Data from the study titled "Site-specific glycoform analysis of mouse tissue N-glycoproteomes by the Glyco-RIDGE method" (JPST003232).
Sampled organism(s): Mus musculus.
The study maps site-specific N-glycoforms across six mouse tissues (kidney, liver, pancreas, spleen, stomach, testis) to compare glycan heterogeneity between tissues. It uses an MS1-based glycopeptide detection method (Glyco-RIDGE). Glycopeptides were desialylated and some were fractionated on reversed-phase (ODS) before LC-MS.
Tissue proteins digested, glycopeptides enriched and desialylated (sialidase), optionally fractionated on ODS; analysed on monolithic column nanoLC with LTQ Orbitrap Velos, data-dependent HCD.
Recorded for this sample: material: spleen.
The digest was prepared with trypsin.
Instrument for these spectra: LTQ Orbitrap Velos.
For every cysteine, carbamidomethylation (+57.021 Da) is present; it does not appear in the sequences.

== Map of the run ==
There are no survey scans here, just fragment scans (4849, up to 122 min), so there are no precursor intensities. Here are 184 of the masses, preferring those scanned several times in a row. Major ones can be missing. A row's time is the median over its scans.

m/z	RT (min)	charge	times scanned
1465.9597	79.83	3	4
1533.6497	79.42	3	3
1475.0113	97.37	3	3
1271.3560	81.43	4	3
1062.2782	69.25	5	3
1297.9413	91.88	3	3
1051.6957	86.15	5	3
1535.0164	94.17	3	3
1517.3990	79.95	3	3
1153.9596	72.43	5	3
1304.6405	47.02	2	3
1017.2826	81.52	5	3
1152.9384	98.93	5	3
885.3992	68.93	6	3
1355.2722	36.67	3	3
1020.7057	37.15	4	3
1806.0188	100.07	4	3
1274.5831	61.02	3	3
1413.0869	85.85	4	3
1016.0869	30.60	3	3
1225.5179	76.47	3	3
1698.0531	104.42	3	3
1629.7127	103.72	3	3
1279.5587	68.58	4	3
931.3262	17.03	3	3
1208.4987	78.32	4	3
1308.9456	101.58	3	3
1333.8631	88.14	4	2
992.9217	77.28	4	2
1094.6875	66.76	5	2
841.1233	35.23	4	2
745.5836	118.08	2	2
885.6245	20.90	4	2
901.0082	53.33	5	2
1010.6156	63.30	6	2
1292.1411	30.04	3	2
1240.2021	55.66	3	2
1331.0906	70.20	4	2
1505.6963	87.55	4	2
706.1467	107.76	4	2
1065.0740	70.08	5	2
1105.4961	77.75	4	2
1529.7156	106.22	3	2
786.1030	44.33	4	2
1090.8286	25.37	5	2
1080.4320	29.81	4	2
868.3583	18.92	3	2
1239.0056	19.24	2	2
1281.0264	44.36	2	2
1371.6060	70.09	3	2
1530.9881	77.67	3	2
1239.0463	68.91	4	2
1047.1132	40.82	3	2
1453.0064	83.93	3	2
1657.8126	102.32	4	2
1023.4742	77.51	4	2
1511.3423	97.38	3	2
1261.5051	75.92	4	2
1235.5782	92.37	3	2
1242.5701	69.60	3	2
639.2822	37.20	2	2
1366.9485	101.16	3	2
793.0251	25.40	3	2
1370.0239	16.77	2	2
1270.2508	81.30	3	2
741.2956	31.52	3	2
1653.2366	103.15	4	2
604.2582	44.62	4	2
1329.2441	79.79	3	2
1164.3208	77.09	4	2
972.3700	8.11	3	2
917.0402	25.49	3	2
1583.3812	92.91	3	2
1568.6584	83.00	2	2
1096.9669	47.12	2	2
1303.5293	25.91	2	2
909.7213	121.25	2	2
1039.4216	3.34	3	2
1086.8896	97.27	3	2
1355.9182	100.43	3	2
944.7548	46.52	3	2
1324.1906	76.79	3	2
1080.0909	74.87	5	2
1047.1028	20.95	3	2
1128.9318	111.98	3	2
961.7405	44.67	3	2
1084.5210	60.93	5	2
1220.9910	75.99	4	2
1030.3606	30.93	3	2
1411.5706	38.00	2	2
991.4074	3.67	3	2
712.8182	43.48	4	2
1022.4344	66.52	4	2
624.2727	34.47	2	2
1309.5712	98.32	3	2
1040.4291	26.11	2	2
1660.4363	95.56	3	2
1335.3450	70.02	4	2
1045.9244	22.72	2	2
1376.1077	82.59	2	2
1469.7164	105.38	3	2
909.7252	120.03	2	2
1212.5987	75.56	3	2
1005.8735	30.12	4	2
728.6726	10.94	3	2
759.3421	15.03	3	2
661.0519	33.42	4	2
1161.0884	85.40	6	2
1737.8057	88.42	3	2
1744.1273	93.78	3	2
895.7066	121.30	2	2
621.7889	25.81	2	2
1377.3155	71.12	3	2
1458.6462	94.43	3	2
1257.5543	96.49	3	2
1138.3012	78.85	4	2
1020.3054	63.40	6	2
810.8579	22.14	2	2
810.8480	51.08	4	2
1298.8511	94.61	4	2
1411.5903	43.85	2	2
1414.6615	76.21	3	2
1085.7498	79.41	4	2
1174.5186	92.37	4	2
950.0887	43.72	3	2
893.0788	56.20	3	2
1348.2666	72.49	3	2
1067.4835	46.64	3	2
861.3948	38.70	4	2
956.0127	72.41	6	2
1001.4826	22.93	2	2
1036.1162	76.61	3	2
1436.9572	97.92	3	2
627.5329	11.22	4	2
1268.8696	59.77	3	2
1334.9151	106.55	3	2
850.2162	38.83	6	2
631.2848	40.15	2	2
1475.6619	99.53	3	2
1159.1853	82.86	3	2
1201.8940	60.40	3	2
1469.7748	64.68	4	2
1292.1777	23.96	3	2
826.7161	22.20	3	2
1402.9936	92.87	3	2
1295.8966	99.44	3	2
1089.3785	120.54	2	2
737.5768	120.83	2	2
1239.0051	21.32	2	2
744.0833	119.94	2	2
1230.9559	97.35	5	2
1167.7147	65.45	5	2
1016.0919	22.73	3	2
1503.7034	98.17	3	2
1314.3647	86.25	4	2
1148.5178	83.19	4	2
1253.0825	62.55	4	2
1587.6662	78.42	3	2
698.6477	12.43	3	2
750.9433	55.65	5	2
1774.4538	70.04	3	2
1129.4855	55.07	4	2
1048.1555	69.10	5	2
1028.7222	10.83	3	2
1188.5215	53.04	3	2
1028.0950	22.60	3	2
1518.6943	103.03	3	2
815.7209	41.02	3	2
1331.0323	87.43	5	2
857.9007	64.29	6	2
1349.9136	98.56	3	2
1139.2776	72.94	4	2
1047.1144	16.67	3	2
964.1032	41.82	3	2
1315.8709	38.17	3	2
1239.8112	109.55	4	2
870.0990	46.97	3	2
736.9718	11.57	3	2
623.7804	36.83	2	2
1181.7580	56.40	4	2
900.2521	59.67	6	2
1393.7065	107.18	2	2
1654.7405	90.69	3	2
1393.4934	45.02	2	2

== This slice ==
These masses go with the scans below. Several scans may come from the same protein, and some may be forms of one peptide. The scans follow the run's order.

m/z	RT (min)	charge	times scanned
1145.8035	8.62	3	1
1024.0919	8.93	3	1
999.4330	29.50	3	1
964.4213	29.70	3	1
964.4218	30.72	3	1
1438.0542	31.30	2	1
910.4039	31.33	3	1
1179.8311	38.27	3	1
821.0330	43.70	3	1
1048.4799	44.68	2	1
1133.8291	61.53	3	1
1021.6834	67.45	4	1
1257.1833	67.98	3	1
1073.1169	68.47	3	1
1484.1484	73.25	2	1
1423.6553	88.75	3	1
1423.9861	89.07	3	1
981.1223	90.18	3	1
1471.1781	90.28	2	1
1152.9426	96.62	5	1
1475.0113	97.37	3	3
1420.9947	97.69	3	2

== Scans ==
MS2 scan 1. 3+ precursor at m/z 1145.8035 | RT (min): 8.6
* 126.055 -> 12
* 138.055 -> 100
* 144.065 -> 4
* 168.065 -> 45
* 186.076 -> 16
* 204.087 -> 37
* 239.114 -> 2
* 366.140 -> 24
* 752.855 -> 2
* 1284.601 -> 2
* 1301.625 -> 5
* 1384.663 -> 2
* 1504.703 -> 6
Possible sequences: none found

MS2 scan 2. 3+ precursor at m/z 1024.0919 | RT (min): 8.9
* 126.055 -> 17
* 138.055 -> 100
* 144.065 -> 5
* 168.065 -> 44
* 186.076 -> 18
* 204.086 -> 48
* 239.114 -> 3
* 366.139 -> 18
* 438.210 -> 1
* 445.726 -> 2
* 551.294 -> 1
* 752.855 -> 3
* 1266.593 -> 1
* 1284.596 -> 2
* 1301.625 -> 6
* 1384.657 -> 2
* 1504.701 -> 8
Possible sequences:
1) THQALCNTTQK, glycosylated (about 1769 Da of glycan, composition uncertain)	good
Fragment assignments: oxonium HexNAc fragment 138.055, oxonium HexNAc fragment 144.065, oxonium HexNAc-2H2O 168.065, oxonium HexNAc-H2O 186.076, oxonium HexNAc 204.086, b2 239.114, oxonium HexHexNAc 366.139, b4 438.210, b5 551.294, Y1^2 752.855, Y0 1301.625, Y1 1504.701

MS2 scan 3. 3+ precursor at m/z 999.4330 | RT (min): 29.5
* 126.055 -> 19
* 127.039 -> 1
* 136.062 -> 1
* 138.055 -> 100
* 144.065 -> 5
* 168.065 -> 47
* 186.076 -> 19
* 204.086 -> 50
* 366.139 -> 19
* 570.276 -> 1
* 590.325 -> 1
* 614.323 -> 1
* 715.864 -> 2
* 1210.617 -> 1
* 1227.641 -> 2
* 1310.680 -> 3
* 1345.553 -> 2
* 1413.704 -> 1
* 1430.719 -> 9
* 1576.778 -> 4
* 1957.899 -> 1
Possible sequences: unassigned

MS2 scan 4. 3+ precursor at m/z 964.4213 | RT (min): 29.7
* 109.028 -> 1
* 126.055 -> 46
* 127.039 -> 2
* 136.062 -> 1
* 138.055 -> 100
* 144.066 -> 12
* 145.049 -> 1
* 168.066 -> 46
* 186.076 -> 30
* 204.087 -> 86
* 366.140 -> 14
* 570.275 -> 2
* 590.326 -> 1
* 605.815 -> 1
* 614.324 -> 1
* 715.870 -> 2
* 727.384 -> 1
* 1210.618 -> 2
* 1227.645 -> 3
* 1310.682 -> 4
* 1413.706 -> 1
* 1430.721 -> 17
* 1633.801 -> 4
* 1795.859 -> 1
Possible sequences:
1) VN[+1663.6082]SSLHSQISR	good
Fragment assignments: oxonium HexNAc fragment 138.055, oxonium HexNAc fragment 144.066, oxonium HexNAc-2H2O 168.066, oxonium HexNAc-H2O 186.076, oxonium HexNAc 204.087, oxonium HexHexNAc 366.140, y5 590.326, Y0^2 614.324, Y1^2 715.870, y6 727.384, Y0 1227.645, Y1 1430.721, Y2 1633.801, Y3 1795.859

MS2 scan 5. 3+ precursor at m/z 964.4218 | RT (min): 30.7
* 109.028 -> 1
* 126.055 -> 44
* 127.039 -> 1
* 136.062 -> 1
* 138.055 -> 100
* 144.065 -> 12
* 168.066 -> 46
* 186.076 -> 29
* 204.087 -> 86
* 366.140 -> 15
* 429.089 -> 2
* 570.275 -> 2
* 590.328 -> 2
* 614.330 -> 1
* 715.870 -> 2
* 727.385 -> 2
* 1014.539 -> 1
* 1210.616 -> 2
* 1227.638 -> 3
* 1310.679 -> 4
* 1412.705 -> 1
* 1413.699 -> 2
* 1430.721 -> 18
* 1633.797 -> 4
Possible sequences:
1) VN[+1663.6082]SSLHSQISR	good
Fragment assignments: oxonium HexNAc fragment 138.055, oxonium HexNAc fragment 144.065, oxonium HexNAc-2H2O 168.066, oxonium HexNAc-H2O 186.076, oxonium HexNAc 204.087, oxonium HexHexNAc 366.140, y5 590.328, Y0^2 614.330, Y1^2 715.870, y6 727.385, y9 1014.539, Y0 1227.638, Y1 1430.721, Y2 1633.797

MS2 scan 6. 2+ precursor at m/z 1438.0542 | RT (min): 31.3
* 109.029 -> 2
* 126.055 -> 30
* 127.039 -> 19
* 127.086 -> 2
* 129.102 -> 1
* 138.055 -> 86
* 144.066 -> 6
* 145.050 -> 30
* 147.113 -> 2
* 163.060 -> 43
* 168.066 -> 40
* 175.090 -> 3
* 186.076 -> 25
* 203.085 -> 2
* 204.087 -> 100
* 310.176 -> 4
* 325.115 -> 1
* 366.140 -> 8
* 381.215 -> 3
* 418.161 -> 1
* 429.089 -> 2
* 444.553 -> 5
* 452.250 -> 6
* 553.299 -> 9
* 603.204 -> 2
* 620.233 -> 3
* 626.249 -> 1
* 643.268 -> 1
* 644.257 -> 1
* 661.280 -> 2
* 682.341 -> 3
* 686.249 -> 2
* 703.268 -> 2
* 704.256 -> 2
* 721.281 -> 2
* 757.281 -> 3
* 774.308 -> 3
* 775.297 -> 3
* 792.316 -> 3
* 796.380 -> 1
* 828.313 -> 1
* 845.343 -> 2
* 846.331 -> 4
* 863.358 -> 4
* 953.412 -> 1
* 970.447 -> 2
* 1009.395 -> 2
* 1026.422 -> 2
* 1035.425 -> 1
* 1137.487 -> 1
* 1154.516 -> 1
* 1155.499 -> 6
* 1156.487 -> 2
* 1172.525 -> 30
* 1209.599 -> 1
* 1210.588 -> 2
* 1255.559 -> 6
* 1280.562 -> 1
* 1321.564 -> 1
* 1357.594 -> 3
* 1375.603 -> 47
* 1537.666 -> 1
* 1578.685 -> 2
Possible sequences:
1) AMSSN[+1702.5813]ETAAYK	good
Fragment assignments: y1-18 129.102, oxonium HexNAc fragment 138.055, oxonium HexNAc fragment 144.066, y1 147.113, oxonium HexNAc-2H2O 168.066, a2 175.090, oxonium HexNAc-H2O 186.076, b2 203.085, oxonium HexNAc 204.087, y2 310.176, oxonium HexHexNAc 366.140, y3 381.215, y4 452.250, y5 553.299, b6-17 603.204, b6 620.233, y6 682.341, b7-18 703.268, b7-17 704.256, b7 721.281, b8-18 774.308, b8-17 775.297, b8 792.316, y7 796.380, b9-18 845.343, b9-17 846.331, b9 863.358, y9-17 953.412, y9 970.447, b10-17 1009.395, b10 1026.422, Y0 1172.525, Y1 1375.603, Y2 1578.685

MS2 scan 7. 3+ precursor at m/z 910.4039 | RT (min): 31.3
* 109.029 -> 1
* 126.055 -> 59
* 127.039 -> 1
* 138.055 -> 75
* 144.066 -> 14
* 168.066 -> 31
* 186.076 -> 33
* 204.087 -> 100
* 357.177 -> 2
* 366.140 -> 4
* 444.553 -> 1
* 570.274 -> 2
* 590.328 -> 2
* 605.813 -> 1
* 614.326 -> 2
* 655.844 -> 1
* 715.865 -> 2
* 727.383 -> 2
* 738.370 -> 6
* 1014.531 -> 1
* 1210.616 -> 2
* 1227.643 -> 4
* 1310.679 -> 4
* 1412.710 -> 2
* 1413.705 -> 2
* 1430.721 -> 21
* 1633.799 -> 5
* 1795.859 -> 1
Possible sequences:
1) VN[+1501.5553]SSLHSQISR	good
Fragment assignments: oxonium HexNAc fragment 138.055, oxonium HexNAc fragment 144.066, oxonium HexNAc-2H2O 168.066, oxonium HexNAc-H2O 186.076, oxonium HexNAc 204.087, oxonium HexHexNAc 366.140, y5 590.328, Y0^2 614.326, Y1^2 715.865, y6 727.383, y9 1014.531, Y0 1227.643, Y1 1430.721, Y2 1633.799, Y3 1795.859

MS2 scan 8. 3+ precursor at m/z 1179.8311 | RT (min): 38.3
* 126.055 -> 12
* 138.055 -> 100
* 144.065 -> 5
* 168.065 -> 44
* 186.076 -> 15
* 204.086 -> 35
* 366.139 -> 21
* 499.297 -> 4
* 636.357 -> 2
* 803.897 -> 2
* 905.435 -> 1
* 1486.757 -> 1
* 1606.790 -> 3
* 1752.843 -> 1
Possible sequences: none found

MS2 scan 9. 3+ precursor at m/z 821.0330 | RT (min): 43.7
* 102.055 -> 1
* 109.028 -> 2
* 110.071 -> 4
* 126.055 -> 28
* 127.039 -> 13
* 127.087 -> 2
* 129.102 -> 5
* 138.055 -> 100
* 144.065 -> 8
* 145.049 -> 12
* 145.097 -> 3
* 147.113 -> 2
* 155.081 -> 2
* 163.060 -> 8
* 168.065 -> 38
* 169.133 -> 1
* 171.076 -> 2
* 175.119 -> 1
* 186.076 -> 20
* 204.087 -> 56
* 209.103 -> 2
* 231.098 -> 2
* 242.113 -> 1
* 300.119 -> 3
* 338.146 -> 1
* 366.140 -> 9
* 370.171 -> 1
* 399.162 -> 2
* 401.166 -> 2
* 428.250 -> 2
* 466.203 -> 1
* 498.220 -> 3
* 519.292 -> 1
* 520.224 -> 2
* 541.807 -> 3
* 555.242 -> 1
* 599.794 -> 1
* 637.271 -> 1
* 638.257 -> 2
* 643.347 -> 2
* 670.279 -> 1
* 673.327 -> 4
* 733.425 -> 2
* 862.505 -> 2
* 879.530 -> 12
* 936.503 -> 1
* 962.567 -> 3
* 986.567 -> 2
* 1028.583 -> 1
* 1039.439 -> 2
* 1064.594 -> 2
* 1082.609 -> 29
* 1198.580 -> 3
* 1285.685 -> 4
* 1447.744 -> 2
Possible sequences:
1) KLN[+1581.5551]YTLK	good
Fragment assignments: y1-18 129.102, oxonium HexNAc fragment 138.055, oxonium HexNAc fragment 144.065, y1 147.113, oxonium HexNAc-2H2O 168.065, oxonium HexNAc-H2O 186.076, oxonium HexNAc 204.087, oxonium HexHexNAc 366.140, b4 519.292, Y1^2 541.807, Y2^2 643.347, b6 733.425, Y0 879.530, Y1 1082.609, Y2 1285.685, Y3 1447.744

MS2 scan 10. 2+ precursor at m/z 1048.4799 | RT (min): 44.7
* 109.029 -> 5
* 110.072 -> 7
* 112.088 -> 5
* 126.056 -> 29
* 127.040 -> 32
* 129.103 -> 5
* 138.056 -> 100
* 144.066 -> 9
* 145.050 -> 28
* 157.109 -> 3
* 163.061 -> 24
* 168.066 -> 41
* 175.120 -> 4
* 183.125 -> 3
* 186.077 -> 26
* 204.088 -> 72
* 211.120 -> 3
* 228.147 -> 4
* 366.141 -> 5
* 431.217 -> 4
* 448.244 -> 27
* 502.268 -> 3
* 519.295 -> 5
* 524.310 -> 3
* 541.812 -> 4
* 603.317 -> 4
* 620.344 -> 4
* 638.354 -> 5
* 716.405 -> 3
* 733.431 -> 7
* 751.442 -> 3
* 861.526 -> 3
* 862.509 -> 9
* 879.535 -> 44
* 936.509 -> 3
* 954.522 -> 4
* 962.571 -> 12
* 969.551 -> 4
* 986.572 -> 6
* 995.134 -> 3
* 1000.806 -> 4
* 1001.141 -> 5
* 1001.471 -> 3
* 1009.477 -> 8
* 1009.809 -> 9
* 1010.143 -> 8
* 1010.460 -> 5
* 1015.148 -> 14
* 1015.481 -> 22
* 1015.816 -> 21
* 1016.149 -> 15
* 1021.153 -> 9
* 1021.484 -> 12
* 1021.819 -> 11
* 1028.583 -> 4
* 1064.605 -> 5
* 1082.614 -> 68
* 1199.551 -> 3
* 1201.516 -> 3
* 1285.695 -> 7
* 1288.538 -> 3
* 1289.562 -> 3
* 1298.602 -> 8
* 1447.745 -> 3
Possible sequences:
1) KLN[+1216.4229]YTLK	good
Fragment assignments: y1-18 129.103, oxonium HexNAc fragment 138.056, oxonium HexNAc fragment 144.066, oxonium HexNAc-2H2O 168.066, oxonium HexNAc-H2O 186.077, oxonium HexNAc 204.088, oxonium HexHexNAc 366.141, b4-17 502.268, b4 519.295, y4 524.310, Y1^2 541.812, b5-17 603.317, b5 620.344, y5 638.354, b6-17 716.405, b6 733.431, y6 751.442, Y0 879.535, Y1 1082.614, Y2 1285.695, Y3 1447.745

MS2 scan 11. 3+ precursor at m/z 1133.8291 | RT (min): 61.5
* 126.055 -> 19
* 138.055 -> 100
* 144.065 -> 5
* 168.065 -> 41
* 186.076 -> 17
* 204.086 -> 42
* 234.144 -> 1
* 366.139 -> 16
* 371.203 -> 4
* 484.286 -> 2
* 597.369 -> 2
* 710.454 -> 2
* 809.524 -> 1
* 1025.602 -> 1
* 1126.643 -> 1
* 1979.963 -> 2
Possible sequences: unassigned

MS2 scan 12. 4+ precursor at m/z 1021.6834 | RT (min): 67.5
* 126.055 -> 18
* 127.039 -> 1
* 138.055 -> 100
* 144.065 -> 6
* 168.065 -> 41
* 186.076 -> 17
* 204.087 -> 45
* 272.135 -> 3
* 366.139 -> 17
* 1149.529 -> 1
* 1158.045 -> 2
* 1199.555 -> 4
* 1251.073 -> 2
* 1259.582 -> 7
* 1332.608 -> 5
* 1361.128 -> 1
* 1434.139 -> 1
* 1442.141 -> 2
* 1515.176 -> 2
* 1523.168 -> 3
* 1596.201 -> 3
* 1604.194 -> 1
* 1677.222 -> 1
Possible sequences: no reliable match

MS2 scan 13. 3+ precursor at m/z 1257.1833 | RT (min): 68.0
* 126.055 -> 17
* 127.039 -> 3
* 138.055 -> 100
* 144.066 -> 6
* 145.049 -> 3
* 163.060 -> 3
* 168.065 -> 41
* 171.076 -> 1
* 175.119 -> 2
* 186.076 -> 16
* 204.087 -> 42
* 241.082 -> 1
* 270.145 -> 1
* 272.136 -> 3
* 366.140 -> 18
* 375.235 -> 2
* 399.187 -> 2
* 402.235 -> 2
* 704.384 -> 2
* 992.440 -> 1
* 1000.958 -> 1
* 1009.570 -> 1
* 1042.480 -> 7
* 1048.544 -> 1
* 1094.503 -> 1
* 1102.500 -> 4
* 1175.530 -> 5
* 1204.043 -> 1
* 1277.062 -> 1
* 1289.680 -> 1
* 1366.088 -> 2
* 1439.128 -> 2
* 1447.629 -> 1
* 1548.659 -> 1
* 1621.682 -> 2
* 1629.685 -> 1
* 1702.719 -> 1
Possible sequences:
1) RDAMVGN[+1768.6395]YTCEVTELSR	good
Fragment assignments: oxonium HexNAc fragment 138.055, oxonium HexNAc fragment 144.066, oxonium HexNAc-2H2O 168.065, y1 175.119, oxonium HexNAc-H2O 186.076, oxonium HexNAc 204.087, b2 272.136, oxonium HexHexNAc 366.140, y3 375.235, Y0^2 1000.958, Y1^2 1102.500, Y1+Fuc^2 1175.530, Y2^2 1204.043, Y2+Fuc^2 1277.062, Y4^2 1366.088

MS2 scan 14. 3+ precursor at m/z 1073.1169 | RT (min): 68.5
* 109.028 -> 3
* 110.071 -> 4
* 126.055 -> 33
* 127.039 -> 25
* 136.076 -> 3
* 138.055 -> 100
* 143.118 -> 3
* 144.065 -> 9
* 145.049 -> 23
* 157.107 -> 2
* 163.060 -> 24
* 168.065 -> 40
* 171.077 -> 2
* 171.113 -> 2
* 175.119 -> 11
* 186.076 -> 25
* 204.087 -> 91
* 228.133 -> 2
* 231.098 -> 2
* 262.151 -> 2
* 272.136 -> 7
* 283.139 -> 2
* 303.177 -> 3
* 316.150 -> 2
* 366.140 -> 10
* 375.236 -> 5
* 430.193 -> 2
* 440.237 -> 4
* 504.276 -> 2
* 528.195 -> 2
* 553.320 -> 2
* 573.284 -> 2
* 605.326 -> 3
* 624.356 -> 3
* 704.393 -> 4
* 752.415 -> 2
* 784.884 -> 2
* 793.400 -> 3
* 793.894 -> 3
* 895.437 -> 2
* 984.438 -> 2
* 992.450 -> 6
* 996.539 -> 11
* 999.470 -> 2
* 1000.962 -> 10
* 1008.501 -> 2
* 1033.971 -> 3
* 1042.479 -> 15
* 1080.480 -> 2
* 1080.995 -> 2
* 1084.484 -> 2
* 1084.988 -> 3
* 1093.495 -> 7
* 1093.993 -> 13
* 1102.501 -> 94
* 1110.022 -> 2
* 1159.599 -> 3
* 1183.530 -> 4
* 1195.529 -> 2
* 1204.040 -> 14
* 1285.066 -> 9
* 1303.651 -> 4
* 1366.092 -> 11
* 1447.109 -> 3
Possible sequences:
1) RDAMVGN[+1216.4229]YTCEVTELSR	good
Fragment assignments: immonium Y 136.076, oxonium HexNAc fragment 138.055, oxonium HexNAc fragment 144.065, y1-18 157.107, oxonium HexNAc-2H2O 168.065, y1 175.119, oxonium HexNAc-H2O 186.076, oxonium HexNAc 204.087, TE internal 231.098, y2 262.151, b2 272.136, oxonium HexHexNAc 366.140, y3 375.236, y4 504.276, oxonium Hex2HexNAc 528.195, b5 573.284, y5 605.326, y6 704.393, Y0^2 1000.962, Y1^2 1102.501, Y2^2 1204.040, Y3^2 1285.066, Y4^2 1366.092, Y5^2 1447.109

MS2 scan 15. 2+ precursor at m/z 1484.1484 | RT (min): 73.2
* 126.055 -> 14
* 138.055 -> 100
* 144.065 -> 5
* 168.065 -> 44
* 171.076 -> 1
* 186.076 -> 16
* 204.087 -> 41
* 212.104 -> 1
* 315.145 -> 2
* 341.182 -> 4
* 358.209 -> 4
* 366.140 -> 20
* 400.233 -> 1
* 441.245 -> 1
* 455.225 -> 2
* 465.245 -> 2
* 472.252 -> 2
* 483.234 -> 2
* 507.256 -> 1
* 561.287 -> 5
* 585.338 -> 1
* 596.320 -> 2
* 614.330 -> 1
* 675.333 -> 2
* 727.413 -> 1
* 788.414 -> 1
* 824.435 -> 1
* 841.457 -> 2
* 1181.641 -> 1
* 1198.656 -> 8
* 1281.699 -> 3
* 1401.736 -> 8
Possible sequences:
1) AWGISVLNPNK plus an N-glycan near 1769 Da; its composition is open	good
Fragment assignments: oxonium HexNAc fragment 138.055, oxonium HexNAc fragment 144.065, oxonium HexNAc-2H2O 168.065, oxonium HexNAc-H2O 186.076, oxonium HexNAc 204.087, NP internal 212.104, b3 315.145, y3-17 341.182, y3 358.209, oxonium HexHexNAc 366.140, y4-17 455.225, y4 472.252, y5 585.338, b6-18 596.320, b6 614.330, b7 727.413, b8-17 824.435, b8 841.457, Y0 1198.656, Y1 1401.736

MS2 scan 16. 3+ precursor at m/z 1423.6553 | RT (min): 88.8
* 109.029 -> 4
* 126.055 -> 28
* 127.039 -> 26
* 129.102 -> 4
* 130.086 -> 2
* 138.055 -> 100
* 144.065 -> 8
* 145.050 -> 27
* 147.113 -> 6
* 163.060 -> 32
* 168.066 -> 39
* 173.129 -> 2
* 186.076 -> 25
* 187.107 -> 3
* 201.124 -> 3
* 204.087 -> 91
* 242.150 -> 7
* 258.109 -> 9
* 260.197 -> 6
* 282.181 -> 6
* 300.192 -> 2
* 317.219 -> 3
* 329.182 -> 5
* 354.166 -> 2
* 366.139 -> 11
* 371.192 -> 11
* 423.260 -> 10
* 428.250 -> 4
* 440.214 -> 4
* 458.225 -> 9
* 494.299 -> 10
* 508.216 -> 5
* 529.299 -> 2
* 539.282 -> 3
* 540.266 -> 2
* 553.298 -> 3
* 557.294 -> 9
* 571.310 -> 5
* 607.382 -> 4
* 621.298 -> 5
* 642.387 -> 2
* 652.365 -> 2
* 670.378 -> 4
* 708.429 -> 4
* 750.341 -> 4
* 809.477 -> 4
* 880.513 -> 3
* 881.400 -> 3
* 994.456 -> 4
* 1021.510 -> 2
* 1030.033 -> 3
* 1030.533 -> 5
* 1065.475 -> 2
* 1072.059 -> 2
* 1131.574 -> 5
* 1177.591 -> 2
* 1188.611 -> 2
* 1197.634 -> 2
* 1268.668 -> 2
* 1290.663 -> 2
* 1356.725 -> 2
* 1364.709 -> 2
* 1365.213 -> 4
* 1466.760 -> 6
Possible sequences: no confident match

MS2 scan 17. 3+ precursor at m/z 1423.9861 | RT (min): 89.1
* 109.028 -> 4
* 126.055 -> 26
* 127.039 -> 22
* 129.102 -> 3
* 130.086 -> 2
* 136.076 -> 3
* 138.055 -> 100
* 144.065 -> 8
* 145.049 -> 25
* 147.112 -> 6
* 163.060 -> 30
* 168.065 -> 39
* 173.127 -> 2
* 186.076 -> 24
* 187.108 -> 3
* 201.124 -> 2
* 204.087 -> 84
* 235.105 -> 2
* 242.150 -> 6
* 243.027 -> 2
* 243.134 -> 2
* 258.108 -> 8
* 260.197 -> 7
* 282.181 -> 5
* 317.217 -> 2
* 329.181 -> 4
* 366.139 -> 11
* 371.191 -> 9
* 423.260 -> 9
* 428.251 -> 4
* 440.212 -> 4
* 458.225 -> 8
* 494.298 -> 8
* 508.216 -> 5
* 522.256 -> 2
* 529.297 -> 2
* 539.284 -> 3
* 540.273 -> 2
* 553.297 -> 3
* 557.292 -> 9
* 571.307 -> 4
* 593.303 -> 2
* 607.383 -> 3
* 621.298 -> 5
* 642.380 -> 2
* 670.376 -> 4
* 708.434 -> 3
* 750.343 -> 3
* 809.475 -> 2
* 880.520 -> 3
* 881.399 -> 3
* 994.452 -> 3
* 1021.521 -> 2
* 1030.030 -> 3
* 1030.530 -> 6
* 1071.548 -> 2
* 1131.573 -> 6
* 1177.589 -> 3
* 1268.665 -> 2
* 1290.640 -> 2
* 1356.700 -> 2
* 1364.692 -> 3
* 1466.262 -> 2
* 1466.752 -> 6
Possible sequences: unassigned

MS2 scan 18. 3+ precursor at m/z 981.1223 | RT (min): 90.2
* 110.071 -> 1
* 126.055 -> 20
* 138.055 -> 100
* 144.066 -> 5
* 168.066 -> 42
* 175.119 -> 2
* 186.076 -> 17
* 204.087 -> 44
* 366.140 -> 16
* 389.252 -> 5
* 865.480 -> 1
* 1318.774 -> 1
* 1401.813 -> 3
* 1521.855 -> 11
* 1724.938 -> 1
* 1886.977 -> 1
Possible sequences:
1) LIN[+1622.5816]LTFLDLTR	good
Fragment assignments: oxonium HexNAc fragment 138.055, oxonium HexNAc fragment 144.066, oxonium HexNAc-2H2O 168.066, y1 175.119, oxonium HexNAc-H2O 186.076, oxonium HexNAc 204.087, oxonium HexHexNAc 366.140, y3 389.252, y7 865.480, Y0 1318.774, Y1 1521.855, Y2 1724.938, Y3 1886.977

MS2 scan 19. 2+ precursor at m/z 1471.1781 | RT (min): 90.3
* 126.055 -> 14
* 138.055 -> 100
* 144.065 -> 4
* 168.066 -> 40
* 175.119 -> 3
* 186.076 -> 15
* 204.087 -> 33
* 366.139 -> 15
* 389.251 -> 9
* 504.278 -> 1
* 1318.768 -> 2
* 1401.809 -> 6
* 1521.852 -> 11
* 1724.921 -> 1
Possible sequences:
1) LIN[+1622.5816]LTFLDLTR	good
Fragment assignments: oxonium HexNAc fragment 138.055, oxonium HexNAc fragment 144.065, oxonium HexNAc-2H2O 168.066, y1 175.119, oxonium HexNAc-H2O 186.076, oxonium HexNAc 204.087, oxonium HexHexNAc 366.139, y3 389.251, y4 504.278, Y0 1318.768, Y1 1521.852, Y2 1724.921

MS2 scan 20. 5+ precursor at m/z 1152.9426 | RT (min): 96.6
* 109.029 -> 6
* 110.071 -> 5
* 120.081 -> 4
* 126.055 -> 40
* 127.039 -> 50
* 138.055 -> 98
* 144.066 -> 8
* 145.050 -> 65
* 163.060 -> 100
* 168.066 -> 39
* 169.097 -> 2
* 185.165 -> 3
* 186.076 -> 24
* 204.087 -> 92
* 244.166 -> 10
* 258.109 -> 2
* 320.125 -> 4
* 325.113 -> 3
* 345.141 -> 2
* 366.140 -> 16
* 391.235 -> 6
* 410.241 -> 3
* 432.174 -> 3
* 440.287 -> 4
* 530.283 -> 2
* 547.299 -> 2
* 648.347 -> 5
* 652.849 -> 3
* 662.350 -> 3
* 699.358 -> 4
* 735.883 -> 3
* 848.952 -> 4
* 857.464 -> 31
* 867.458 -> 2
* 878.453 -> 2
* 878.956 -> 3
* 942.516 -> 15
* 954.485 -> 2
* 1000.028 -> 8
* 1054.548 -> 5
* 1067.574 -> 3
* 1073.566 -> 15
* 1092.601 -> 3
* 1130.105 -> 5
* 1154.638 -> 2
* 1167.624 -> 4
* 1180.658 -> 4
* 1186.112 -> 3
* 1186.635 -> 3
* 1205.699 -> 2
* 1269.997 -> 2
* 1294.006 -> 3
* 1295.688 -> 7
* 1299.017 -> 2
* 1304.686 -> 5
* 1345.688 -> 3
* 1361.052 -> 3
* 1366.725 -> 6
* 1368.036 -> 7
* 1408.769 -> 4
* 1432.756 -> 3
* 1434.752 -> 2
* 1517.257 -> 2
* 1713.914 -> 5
Possible sequences:
1) VLN[+1864.6342]LSHSLLDISSEQLFDGLPALQHLNLQGNHFPK via the M+1 peak	good
Fragment assignments: immonium H 110.071, immonium F 120.081, oxonium HexNAc fragment 138.055, oxonium HexNAc fragment 144.066, oxonium HexNAc-2H2O 168.066, PA internal 169.097, a2 185.165, oxonium HexNAc-H2O 186.076, oxonium HexNAc 204.087, y2 244.166, EQ internal 258.109, FDG internal 320.125, SEQ internal 345.141, oxonium HexHexNAc 366.140, y3 391.235, PALQ internal 410.241, SSEQ internal 432.174, b4 440.287, PALQH internal 547.299, y11^2 652.849, y6 699.358, y15-17^2 848.952, y15^2 857.464, y17^2 942.516, y18^2 1000.028, y9 1054.548, y19^2 1073.566, b10 1092.601, y20^2 1130.105, y10 1167.624, b11 1205.699, Y0^3 1299.017, y11 1304.686, y24^2 1345.688, Y1^3 1366.725, y12 1432.756, y15 1713.914

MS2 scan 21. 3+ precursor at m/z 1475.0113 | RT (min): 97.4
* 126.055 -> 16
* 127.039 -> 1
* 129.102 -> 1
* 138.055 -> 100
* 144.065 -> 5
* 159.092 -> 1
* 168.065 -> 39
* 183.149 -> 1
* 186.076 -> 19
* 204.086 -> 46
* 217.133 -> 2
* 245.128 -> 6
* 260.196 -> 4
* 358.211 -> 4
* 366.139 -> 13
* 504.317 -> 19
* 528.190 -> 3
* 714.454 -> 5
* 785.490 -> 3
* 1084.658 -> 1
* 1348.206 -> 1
Possible sequences: no reliable match

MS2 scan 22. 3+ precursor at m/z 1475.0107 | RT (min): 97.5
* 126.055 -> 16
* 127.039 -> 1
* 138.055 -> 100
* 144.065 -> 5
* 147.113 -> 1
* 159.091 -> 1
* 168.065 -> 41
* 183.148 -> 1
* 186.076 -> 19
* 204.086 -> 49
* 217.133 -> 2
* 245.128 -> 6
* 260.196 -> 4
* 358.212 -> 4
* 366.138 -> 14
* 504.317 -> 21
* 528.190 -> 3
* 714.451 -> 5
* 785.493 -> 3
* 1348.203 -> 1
Possible sequences: unassigned

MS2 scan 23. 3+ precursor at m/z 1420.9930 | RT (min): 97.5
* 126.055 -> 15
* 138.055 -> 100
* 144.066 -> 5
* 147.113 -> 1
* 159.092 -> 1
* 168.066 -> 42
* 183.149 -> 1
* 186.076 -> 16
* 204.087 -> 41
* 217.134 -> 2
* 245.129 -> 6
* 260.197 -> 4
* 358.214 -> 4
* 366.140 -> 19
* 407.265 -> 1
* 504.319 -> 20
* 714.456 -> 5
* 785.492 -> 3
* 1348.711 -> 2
Possible sequences: no reliable match

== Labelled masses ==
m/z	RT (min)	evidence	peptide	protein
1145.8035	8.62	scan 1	unknown	-
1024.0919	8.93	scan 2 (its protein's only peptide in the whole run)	THQALCNTTQK plus an N-glycan near 1769 Da; its composition is open	MLV-related proviral Env polyprotein (P10404) (rests on one peptide)
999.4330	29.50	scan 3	unknown	-
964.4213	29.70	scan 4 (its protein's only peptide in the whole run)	VN[+1663.6082]SSLHSQISR	Lamc1 (rests on one peptide)
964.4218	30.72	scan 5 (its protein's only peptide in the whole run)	VN[+1663.6082]SSLHSQISR	Lamc1 (rests on one peptide)
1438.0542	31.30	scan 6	AMSSN[+1702.5813]ETAAYK	Stt3b
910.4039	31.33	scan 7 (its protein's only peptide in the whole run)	VN[+1501.5553]SSLHSQISR	Lamc1 (rests on one peptide)
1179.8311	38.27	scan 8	unknown	-
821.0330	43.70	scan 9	KLN[+1581.5551]YTLK	Anpep
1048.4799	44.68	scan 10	KLN[+1216.4229]YTLK	Anpep
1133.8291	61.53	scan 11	unknown	-
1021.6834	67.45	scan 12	unknown	-
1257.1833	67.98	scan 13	RDAMVGN[+1768.6395]YTCEVTELSR	Cd47
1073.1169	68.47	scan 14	RDAMVGN[+1216.4229]YTCEVTELSR	Cd47
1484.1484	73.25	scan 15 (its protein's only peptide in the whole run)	AWGISVLNPNK plus an N-glycan near 1769 Da; its composition is open	Cd68 (rests on one peptide)
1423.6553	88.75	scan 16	unknown	-
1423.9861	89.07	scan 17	unknown	-
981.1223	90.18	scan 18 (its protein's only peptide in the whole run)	LIN[+1622.5816]LTFLDLTR	Cd180 (rests on one peptide)
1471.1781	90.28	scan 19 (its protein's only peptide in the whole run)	LIN[+1622.5816]LTFLDLTR	Cd180 (rests on one peptide)
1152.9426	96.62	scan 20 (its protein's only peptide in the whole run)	VLN[+1864.6342]LSHSLLDISSEQLFDGLPALQHLNLQGNHFPK via the M+1 peak	Cd180 (rests on one peptide)
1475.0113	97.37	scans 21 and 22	unknown	-
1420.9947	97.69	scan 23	unknown	-

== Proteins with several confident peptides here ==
- Scans 18, 19 and 20: 2 peptides of CD180 antigen (Cd180, Q62192). These scans cover residues 76-86 and 449-483 of its 661 residues.